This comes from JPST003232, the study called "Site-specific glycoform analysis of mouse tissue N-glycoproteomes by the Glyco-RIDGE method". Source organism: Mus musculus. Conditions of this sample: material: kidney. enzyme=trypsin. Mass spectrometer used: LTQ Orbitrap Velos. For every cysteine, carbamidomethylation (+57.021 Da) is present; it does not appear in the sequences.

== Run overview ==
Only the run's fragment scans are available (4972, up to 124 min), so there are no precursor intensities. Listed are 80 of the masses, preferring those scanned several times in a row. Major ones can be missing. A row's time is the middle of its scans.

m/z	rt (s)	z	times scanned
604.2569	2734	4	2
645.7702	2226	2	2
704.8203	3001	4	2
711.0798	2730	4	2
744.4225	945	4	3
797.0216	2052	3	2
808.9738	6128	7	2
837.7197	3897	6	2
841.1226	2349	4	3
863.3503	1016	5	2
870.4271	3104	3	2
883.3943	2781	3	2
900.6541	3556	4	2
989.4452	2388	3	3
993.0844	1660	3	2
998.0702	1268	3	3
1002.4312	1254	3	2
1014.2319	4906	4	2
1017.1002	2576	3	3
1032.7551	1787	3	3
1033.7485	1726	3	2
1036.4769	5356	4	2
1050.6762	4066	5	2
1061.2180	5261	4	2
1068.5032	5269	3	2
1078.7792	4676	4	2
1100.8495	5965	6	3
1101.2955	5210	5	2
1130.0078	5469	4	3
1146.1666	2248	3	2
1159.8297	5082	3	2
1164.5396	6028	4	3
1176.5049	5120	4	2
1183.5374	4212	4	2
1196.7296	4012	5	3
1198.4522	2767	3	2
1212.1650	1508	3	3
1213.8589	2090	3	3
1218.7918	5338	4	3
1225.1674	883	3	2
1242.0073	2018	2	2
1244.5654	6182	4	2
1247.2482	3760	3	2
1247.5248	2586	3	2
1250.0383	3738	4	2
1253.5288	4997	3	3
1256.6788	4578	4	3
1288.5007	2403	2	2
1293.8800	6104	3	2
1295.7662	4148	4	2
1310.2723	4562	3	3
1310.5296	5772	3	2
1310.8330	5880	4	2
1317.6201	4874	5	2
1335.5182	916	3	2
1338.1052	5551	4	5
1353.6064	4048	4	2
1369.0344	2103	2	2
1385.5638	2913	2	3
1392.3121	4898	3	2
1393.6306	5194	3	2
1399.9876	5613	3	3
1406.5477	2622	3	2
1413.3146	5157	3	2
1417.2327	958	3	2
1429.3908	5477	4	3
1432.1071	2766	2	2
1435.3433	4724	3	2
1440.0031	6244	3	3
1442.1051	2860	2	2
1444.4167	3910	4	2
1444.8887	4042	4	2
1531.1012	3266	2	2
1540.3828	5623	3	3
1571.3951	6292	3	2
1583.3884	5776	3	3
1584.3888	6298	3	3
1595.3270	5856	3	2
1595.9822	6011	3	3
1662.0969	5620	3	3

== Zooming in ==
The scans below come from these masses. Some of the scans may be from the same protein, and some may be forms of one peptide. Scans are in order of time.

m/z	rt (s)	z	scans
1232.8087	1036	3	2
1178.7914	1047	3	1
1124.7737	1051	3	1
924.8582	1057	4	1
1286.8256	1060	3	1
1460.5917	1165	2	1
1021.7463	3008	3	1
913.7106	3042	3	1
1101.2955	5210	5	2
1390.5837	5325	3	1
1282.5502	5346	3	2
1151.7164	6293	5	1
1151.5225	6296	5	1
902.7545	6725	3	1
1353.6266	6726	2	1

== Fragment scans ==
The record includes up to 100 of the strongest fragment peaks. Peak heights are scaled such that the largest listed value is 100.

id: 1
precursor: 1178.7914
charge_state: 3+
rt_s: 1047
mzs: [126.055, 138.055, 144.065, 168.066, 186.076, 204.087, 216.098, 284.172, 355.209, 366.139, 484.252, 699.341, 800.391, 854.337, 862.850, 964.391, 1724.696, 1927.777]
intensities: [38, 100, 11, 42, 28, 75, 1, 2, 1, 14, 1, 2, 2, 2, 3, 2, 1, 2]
Top hit: TNSCCSTNTSQEAHK with an N-glycan of about 1810 Da, composition not settled
Match probability: 90%
Other contenders: none
Peak identities:
ox HexNAc fragment: 138.055
ox HexNAc: 204.087
ox HexNAc-2H2O: 168.066
ox HexNAc-H2O: 186.076
ox HexHexNAc: 366.139
ox HexNAc fragment: 144.065
Y0 2+: 862.850
y6: 699.341
Y1: 1927.777
Y1 2+: 964.391
y7: 800.391
y2: 284.172
Y0: 1724.696
y3: 355.209
b2: 216.098
y4: 484.252

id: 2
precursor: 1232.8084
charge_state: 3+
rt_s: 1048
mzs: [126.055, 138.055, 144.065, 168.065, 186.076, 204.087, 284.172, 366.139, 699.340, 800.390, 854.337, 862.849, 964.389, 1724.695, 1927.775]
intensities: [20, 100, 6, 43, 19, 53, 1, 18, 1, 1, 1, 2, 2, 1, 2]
Top hit: TNSCCSTNTSQEAHK plus an N-glycan near 1972 Da; its composition is open
Match probability: 90%
Other contenders: none
Peak identities:
ox HexNAc fragment: 138.055
ox HexNAc: 204.087
ox HexNAc-2H2O: 168.065
ox HexNAc-H2O: 186.076
ox HexHexNAc: 366.139
ox HexNAc fragment: 144.065
Y0 2+: 862.849
Y1 2+: 964.389
Y1: 1927.775
y6: 699.340
Y0: 1724.695
y2: 284.172
y7: 800.390

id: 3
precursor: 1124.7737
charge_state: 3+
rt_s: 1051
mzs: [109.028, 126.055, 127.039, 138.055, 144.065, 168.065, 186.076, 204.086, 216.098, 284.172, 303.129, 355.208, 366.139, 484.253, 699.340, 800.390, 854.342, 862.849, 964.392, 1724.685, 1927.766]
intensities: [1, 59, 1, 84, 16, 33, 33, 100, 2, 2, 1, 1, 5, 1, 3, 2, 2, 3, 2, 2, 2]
Top hit: TNSCCSTNTSQEAHK, glycosylated (about 1648 Da of glycan, composition uncertain)
Match probability: 90%
Other contenders: none
Peak identities:
ox HexNAc: 204.086
ox HexNAc fragment: 138.055
ox HexNAc-2H2O: 168.065
ox HexNAc-H2O: 186.076
ox HexNAc fragment: 144.065
ox HexHexNAc: 366.139
y6: 699.340
Y0 2+: 862.849
Y1: 1927.766
Y1 2+: 964.392
y7: 800.390
y2: 284.172
b2: 216.098
Y0: 1724.685
y3: 355.208
y4: 484.253
b3: 303.129

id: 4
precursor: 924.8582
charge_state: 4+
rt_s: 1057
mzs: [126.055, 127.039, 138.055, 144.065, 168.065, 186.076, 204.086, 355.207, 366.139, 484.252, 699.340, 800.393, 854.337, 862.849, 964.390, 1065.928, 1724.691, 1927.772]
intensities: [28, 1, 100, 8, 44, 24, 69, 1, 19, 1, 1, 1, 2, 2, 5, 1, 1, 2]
Top hit: TNSCCSTNTSQEAHK plus an N-glycan near 1972 Da; its composition is open
Match probability: 90%
Other contenders: none
Peak identities:
ox HexNAc fragment: 138.055
ox HexNAc: 204.086
ox HexNAc-2H2O: 168.065
ox HexNAc-H2O: 186.076
ox HexHexNAc: 366.139
ox HexNAc fragment: 144.065
Y1 2+: 964.390
Y0 2+: 862.849
Y1: 1927.772
y6: 699.340
y3: 355.207
y4: 484.252
y7: 800.393
Y0: 1724.691
Y2 2+: 1065.928

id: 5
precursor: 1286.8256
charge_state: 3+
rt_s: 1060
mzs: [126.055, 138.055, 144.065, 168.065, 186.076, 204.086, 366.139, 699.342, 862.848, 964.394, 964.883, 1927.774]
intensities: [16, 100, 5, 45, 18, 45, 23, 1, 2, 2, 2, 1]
Top hit: no peptide assigned

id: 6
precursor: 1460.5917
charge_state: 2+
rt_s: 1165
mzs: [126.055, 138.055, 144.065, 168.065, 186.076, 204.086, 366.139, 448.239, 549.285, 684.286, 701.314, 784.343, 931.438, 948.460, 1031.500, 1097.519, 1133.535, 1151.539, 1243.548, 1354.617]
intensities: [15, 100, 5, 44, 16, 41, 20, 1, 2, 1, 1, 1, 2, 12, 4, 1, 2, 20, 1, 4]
Top hit: LGNDTEATK carrying about 1972 Da of N-glycan of unsettled composition
Match probability: 90%
Other contenders: none
Peak identities:
ox HexNAc fragment: 138.055
ox HexNAc-2H2O: 168.065
ox HexNAc: 204.086
Y1: 1151.539
ox HexHexNAc: 366.139
ox HexNAc-H2O: 186.076
Y0: 948.460
ox HexNAc fragment: 144.065
Y2: 1354.617
y5: 549.285
b7-NH3: 684.286
b8-H2O: 784.343
b7: 701.314
y4: 448.239

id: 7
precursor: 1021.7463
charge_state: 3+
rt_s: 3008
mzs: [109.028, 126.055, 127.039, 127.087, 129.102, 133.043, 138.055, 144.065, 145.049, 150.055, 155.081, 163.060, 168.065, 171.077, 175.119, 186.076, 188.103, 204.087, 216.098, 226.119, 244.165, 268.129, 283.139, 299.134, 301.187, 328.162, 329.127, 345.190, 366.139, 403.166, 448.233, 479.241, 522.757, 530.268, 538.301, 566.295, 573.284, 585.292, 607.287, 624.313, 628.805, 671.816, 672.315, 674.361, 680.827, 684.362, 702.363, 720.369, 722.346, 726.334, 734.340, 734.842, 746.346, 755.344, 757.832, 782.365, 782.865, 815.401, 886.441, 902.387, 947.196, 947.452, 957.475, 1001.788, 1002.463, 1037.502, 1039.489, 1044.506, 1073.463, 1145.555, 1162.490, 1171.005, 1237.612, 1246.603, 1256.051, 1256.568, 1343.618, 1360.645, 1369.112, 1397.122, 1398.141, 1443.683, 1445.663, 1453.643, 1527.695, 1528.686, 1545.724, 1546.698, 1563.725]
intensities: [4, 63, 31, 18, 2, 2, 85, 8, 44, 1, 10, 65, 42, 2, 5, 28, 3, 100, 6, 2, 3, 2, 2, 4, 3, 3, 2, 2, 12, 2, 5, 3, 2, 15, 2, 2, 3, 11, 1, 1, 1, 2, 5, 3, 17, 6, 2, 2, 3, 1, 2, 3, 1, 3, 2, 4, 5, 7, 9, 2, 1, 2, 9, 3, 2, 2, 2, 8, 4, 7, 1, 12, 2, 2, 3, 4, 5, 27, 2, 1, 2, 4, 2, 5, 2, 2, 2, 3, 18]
Top hit: N(+1702.58)TTSAAMVHCLR
Match probability: 90%
Other contenders: none
Peak identities:
ox HexNAc: 204.087
ox HexNAc fragment: 138.055
ox HexNAc-2H2O: 168.065
ox HexNAc-H2O: 186.076
Y0: 1360.645
Y1: 1563.725
Y0 2+: 680.827
ox HexHexNAc: 366.139
y4: 585.292
y8: 957.475
y7: 886.441
y9: 1044.506
ox HexNAc fragment: 144.065
y10: 1145.555
y6: 815.401
b2: 216.098
y5: 684.362
y1: 175.119
y3: 448.233
Y1 2+ 13C: 782.865
Y1 2+: 782.365
b3-H2O: 299.134
a2: 188.103
y8 2+: 479.241
y10 2+: 573.284
imm C(cam): 133.043
y11: 1246.603
y9 2+: 522.757

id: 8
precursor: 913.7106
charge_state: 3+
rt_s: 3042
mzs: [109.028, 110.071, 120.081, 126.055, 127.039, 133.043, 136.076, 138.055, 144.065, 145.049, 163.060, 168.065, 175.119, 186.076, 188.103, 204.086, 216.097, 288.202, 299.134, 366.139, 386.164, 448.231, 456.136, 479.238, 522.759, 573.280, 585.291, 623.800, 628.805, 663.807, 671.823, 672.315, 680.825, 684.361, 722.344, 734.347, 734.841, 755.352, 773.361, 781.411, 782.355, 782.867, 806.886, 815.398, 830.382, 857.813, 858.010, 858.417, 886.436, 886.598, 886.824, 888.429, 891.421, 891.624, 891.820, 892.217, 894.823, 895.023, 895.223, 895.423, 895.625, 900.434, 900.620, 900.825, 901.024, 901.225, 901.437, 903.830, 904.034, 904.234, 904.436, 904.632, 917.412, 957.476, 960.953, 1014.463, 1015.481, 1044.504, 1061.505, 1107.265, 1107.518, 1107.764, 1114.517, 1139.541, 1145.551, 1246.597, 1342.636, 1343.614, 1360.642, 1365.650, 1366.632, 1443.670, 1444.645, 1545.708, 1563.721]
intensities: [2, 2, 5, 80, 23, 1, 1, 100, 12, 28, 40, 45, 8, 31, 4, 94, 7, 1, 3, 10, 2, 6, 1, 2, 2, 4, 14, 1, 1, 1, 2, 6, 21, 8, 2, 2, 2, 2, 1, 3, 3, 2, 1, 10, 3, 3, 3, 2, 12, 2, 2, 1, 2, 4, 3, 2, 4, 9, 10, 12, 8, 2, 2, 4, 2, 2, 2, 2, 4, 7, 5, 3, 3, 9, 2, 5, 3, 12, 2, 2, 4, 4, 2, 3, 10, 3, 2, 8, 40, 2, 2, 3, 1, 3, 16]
Top hit: N(+1378.48)TTSAAMVHCLR
Match probability: 90%
Other contenders: none
Peak identities:
ox HexNAc fragment: 138.055
ox HexNAc: 204.086
ox HexNAc-2H2O: 168.065
Y0: 1360.642
ox HexNAc-H2O: 186.076
Y0 2+: 680.825
Y1: 1563.721
y4: 585.291
ox HexNAc fragment: 144.065
y7: 886.436
y9: 1044.504
y10: 1145.551
ox HexHexNAc: 366.139
y6: 815.398
y8: 957.476
y5: 684.361
y1: 175.119
b2: 216.097
y3: 448.231
y10 2+: 573.280
a2: 188.103
y11: 1246.597
b3-H2O: 299.134
imm H: 110.071
y9 2+: 522.759
b4-H2O: 386.164
y8 2+: 479.238
y2: 288.202
imm C(cam): 133.043
y11 2+: 623.800

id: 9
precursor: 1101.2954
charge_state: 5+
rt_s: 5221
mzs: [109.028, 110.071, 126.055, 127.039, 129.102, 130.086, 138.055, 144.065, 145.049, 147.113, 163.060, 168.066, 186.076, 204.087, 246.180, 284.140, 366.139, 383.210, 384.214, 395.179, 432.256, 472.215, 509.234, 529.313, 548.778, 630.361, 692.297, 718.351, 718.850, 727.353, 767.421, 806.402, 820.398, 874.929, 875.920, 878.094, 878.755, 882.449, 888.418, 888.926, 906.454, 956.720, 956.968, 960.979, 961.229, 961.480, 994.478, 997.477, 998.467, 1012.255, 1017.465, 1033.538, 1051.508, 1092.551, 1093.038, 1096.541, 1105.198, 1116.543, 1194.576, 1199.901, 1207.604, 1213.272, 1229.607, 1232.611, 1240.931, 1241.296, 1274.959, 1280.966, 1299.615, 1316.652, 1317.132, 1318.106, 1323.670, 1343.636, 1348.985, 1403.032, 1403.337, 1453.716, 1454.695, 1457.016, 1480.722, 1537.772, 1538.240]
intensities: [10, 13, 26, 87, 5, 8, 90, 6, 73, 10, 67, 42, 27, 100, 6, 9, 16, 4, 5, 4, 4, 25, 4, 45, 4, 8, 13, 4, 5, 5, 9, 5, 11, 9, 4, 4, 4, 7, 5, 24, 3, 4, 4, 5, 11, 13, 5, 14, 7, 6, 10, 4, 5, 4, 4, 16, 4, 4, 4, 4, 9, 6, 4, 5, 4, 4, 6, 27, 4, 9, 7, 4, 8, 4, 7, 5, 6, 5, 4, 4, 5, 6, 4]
Top hit: RAEDYGPVEVISHWHPN(+1864.63)ITINIVDDHTPWVK
Match probability: 90%
Other contenders: none
Peak identities:
ox HexNAc: 204.087
ox HexNAc fragment: 138.055
y4: 529.313
ox HexNAc-2H2O: 168.066
Y1 3+: 1280.966
ox HexNAc-H2O: 186.076
b4: 472.215
b15 2+: 888.926
y9: 1096.541
ox HexHexNAc: 366.139
y8: 997.477
b6: 692.297
imm H: 110.071
Y1 4+ 13C2: 961.480
b14 2+: 820.398
Y1 4+ 13C: 961.229
b9: 1017.465
y1: 147.113
internal PW: 284.140
b12: 1316.652
y6: 767.421
y1-NH3: 130.086
y11: 1323.670
y5: 630.361
y7: 882.449
Y0 3+: 1213.272
y2: 246.180
ox HexNAc fragment: 144.065
y6 2+: 384.214
y1-H2O: 129.102
b13 2+: 727.353
Y1 4+: 960.979
b13: 1453.716
b8: 888.418
b13-NH3 2+: 718.850
b17 2+: 994.478
b19-NH3 2+: 1093.038
b11: 1229.607
b10: 1116.543
b9 2+: 509.234
y3: 432.256
b7 2+: 395.179
internal PWV: 383.210
b13-H2O 2+: 718.351
b12-NH3: 1299.615
y9 2+: 548.778
b19-H2O 2+: 1092.551

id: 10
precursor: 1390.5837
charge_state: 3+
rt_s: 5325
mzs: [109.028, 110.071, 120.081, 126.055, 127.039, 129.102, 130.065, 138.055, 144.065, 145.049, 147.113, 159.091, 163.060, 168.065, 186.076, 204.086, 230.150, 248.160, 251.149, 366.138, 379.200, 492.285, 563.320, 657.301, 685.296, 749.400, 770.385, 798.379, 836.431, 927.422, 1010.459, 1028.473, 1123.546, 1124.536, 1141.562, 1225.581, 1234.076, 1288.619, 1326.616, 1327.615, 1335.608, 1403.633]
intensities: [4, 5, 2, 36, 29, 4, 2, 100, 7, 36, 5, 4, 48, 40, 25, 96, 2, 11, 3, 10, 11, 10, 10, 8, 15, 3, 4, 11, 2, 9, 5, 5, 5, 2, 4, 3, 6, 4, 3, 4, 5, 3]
Top hit: no reliable match

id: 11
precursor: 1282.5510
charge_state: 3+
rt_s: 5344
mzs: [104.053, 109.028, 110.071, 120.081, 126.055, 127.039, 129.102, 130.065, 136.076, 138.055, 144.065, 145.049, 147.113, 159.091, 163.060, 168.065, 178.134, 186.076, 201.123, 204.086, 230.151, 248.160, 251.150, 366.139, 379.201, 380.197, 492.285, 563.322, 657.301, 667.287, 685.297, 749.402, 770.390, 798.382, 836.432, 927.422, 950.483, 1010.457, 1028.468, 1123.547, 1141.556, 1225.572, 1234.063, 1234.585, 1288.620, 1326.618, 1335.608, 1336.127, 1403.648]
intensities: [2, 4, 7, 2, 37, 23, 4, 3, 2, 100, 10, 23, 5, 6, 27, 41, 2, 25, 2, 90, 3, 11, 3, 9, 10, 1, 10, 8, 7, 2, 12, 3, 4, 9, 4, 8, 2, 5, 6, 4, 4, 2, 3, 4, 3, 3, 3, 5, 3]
Top hit: no peptide assigned

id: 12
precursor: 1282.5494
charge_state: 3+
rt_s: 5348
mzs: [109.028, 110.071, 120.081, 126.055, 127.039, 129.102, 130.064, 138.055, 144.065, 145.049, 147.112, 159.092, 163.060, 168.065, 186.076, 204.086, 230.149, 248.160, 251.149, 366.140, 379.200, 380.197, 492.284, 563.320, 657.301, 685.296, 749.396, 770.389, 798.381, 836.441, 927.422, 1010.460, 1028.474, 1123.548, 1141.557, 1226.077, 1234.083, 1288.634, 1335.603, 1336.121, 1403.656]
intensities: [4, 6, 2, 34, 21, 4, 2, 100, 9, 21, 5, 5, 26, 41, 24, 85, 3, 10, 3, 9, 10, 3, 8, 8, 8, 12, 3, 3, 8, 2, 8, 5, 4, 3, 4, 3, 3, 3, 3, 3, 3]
Top hit: no peptide assigned

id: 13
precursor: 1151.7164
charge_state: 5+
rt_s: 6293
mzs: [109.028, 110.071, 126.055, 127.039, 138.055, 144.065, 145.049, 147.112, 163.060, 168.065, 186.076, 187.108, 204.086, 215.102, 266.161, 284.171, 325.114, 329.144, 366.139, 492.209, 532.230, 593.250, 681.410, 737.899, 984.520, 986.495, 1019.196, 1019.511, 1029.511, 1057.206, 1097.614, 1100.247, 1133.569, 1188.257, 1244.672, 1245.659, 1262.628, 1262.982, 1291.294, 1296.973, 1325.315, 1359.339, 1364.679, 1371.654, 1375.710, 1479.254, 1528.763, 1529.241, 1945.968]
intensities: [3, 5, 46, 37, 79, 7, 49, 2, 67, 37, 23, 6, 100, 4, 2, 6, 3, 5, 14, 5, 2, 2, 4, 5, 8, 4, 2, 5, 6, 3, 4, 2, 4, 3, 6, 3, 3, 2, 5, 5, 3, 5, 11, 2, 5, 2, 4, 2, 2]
Top hit: DVN(+1864.63)YTQIVVDRTQALDGTFYDVMFISTDRGALHK selected as M+1
Match probability: 90%
Other contenders: none
Peak identities:
ox HexNAc: 204.086
ox HexNAc fragment: 138.055
ox HexNAc-2H2O: 168.065
ox HexNAc-H2O: 186.076
ox HexHexNAc: 366.139
Y1 3+: 1364.679
y9: 984.520
ox HexNAc fragment: 144.065
a2: 187.108
y2: 284.171
y11: 1244.672
y18 2+: 1029.511
b3: 329.144
imm H: 110.071
b4: 492.209
Y0 3+: 1296.973
y12: 1375.710
y13 2+: 737.899
y6: 681.410
b2: 215.102
b18-H2O 2+: 986.495
y10: 1097.614
y27 3+: 1019.196
b5: 593.250
y2-H2O: 266.161
y1: 147.112

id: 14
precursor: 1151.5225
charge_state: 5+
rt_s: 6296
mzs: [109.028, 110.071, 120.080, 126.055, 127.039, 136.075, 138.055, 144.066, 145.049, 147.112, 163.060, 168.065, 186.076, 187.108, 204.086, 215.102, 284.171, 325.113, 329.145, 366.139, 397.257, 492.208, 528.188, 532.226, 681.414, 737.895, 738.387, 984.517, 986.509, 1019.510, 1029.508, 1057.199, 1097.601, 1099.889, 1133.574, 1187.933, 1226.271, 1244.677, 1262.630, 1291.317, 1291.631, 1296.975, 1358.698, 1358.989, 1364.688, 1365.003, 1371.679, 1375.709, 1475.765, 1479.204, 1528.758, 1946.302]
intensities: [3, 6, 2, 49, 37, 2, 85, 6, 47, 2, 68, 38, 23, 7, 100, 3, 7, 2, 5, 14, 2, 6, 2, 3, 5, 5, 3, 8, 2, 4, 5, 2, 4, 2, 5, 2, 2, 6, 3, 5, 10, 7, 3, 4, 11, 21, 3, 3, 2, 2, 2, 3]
Top hit: DVN(+1864.63)YTQIVVDRTQALDGTFYDVMFISTDRGALHK
Match probability: 90%
Other contenders: none
Peak identities:
ox HexNAc: 204.086
ox HexNAc fragment: 138.055
ox HexNAc-2H2O: 168.065
ox HexNAc-H2O: 186.076
ox HexHexNAc: 366.139
Y1 3+: 1364.688
y9: 984.517
Y0 3+: 1296.975
y2: 284.171
a2: 187.108
ox HexNAc fragment: 144.066
imm H: 110.071
y11: 1244.677
b4: 492.208
y6: 681.414
y18 2+: 1029.508
b3: 329.145
y13 2+: 737.895
y10: 1097.601
y12: 1375.709
b2: 215.102
y24 2+: 1371.679
y12-NH3: 1358.698
imm F: 120.080
y1: 147.112
imm Y: 136.075
y3: 397.257
ox Hex2HexNAc: 528.188

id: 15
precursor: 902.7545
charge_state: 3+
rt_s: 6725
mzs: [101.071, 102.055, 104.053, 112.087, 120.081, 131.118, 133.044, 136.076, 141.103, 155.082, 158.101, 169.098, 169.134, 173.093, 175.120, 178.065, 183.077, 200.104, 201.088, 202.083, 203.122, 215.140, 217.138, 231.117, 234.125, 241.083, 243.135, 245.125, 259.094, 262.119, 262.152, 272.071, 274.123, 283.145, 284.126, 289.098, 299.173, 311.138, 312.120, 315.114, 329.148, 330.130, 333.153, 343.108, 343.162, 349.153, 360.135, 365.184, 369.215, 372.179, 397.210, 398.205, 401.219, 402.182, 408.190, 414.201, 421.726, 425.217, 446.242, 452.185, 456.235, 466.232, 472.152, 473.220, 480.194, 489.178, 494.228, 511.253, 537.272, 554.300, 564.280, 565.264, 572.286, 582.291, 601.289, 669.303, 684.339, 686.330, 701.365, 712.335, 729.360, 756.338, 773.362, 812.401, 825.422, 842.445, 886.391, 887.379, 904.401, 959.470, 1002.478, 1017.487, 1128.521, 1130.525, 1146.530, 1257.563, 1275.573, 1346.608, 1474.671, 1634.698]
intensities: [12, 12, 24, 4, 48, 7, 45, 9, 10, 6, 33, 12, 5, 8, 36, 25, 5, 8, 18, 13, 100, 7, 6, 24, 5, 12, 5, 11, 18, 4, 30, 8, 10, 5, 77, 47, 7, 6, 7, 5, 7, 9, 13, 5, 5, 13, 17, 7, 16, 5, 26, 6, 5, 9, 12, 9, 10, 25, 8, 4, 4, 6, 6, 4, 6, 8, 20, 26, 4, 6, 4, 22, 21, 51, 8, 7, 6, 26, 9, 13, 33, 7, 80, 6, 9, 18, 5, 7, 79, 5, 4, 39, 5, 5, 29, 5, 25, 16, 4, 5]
Top hit: MVPADLNAFLCQAEELMSNFYSR
Match probability: 90%
Other contenders: none
Peak identities:
a2: 203.122
y6: 773.362
y7: 904.401
internal PAD: 284.126
internal PADLNA: 582.291
imm F: 120.081
internal CQ: 289.098
imm C(cam): 133.044
y8: 1017.487
y1: 175.120
y2: 262.152
y9: 1146.530
internal PADL: 397.210
internal PADLN: 511.253
y5: 686.330
y10: 1275.573
y3: 425.217
b2: 231.117
imm M: 104.053
y4: 572.286
internal AE: 201.088
internal EE: 259.094
internal CQA: 360.135
y11: 1346.608
internal SN: 202.083
internal SNF: 349.153
internal PA: 169.098
internal EE-H2O: 241.083
imm E: 102.055
imm Q: 101.071
y3-NH3: 408.190
y2-NH3: 245.125
internal LC: 274.123
internal PA-CO: 141.103
internal LCQ: 402.182
internal ADLN: 414.201
internal AEE: 330.130
imm Y: 136.076
internal CQAE: 489.178
internal AE-CO: 173.093
internal LNAF: 446.242
internal QA: 200.104
y5-NH3: 669.303
internal EL-CO: 215.140
y6-NH3: 756.338
internal LNA: 299.173
y7-NH3: 887.379
internal QAE: 329.148
internal AEE-H2O: 312.120
b8: 812.401
internal FY: 311.138
internal MSNF: 480.194
internal NF-CO: 234.125
y7-H2O: 886.391
y9-H2O: 1128.521
internal AE-H2O: 183.077
internal FY-CO: 283.145
y10-H2O: 1257.563
b9: 959.470
internal EL: 243.135
internal DLN: 343.162
internal EEL: 372.179
y13: 1634.698
internal NF: 262.119
internal LCQA: 473.220
y12: 1474.671
imm R-NH3: 112.087

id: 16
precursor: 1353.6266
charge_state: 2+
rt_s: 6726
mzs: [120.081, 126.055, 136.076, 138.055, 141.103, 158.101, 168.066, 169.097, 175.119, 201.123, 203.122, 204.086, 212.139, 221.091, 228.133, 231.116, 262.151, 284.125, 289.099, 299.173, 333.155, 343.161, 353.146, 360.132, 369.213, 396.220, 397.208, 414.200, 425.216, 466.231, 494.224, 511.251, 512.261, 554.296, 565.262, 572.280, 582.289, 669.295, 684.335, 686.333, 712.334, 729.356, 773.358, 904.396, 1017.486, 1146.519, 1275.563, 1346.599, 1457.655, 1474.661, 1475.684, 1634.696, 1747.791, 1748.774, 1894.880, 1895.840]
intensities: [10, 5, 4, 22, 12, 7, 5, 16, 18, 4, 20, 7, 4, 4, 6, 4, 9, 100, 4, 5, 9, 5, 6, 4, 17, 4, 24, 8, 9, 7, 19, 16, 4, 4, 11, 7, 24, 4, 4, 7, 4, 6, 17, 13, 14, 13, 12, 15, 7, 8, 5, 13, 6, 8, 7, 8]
Same neutral mass as scan 15, at another charge and at about the same time. Recurring here: that scan's y6, y7, y8, y9, y10, y11, y12 and y13.
Top hit: MVPADLNAFLCQAEELMSNFYSR
Match probability: 99%
Other contenders: none
Peak identities:
internal PAD: 284.125
internal PADLNA: 582.289
internal PADL: 397.208
a2: 203.122
y1: 175.119
y6: 773.358
internal PADLN: 511.251
y11: 1346.599
y8: 1017.486
y9: 1146.519
y13: 1634.696
y7: 904.396
y10: 1275.563
imm F: 120.081
internal NAF: 333.155
y2: 262.151
y3: 425.216
y12: 1474.661
internal ADLN: 414.200
y5: 686.333
y15: 1894.880
y4: 572.280
y12-NH3: 1457.655
y14: 1747.791
internal LNA: 299.173
internal DLN: 343.161
b2: 231.116
internal CQA: 360.132
y5-NH3: 669.295
imm Y: 136.076

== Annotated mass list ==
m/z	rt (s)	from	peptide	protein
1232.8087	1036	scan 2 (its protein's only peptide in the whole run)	TNSCCSTNTSQEAHK with an N-glycan of about 1972 Da, composition not settled	Folr1 (rests on one peptide)
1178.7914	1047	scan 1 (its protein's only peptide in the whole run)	TNSCCSTNTSQEAHK carrying about 1810 Da of N-glycan of unsettled composition	Folr1 (rests on one peptide)
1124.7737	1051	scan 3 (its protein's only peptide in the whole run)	TNSCCSTNTSQEAHK, glycosylated (about 1648 Da of glycan, composition uncertain)	Folr1 (rests on one peptide)
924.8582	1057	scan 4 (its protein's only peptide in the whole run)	TNSCCSTNTSQEAHK plus an N-glycan near 1972 Da; its composition is open	Folr1 (rests on one peptide)
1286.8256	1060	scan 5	not assigned	-
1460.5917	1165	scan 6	LGNDTEATK plus an N-glycan near 1972 Da; its composition is open	Treh
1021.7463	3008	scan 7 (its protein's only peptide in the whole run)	N(+1702.58)TTSAAMVHCLR	Ces1e (rests on one peptide)
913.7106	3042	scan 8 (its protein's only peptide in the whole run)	N(+1378.48)TTSAAMVHCLR	Ces1e (rests on one peptide)
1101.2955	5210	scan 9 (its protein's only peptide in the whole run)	RAEDYGPVEVISHWHPN(+1864.63)ITINIVDDHTPWVK	Clptm1 (rests on one peptide)
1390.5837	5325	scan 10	not assigned	-
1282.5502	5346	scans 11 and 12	not assigned	-
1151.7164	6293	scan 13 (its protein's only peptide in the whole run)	DVN(+1864.63)YTQIVVDRTQALDGTFYDVMFISTDRGALHK selected as M+1	Sema4d (rests on one peptide)
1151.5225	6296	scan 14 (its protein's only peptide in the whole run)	DVN(+1864.63)YTQIVVDRTQALDGTFYDVMFISTDRGALHK	Sema4d (rests on one peptide)
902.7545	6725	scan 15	MVPADLNAFLCQAEELMSNFYSR	Treh
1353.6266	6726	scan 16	MVPADLNAFLCQAEELMSNFYSR	Treh

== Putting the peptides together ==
- Scans 6, 15 and 16: 2 peptides of Trehalase (Treh, Q9JLT2). These scans cover residues 341-372 of its 576 residues.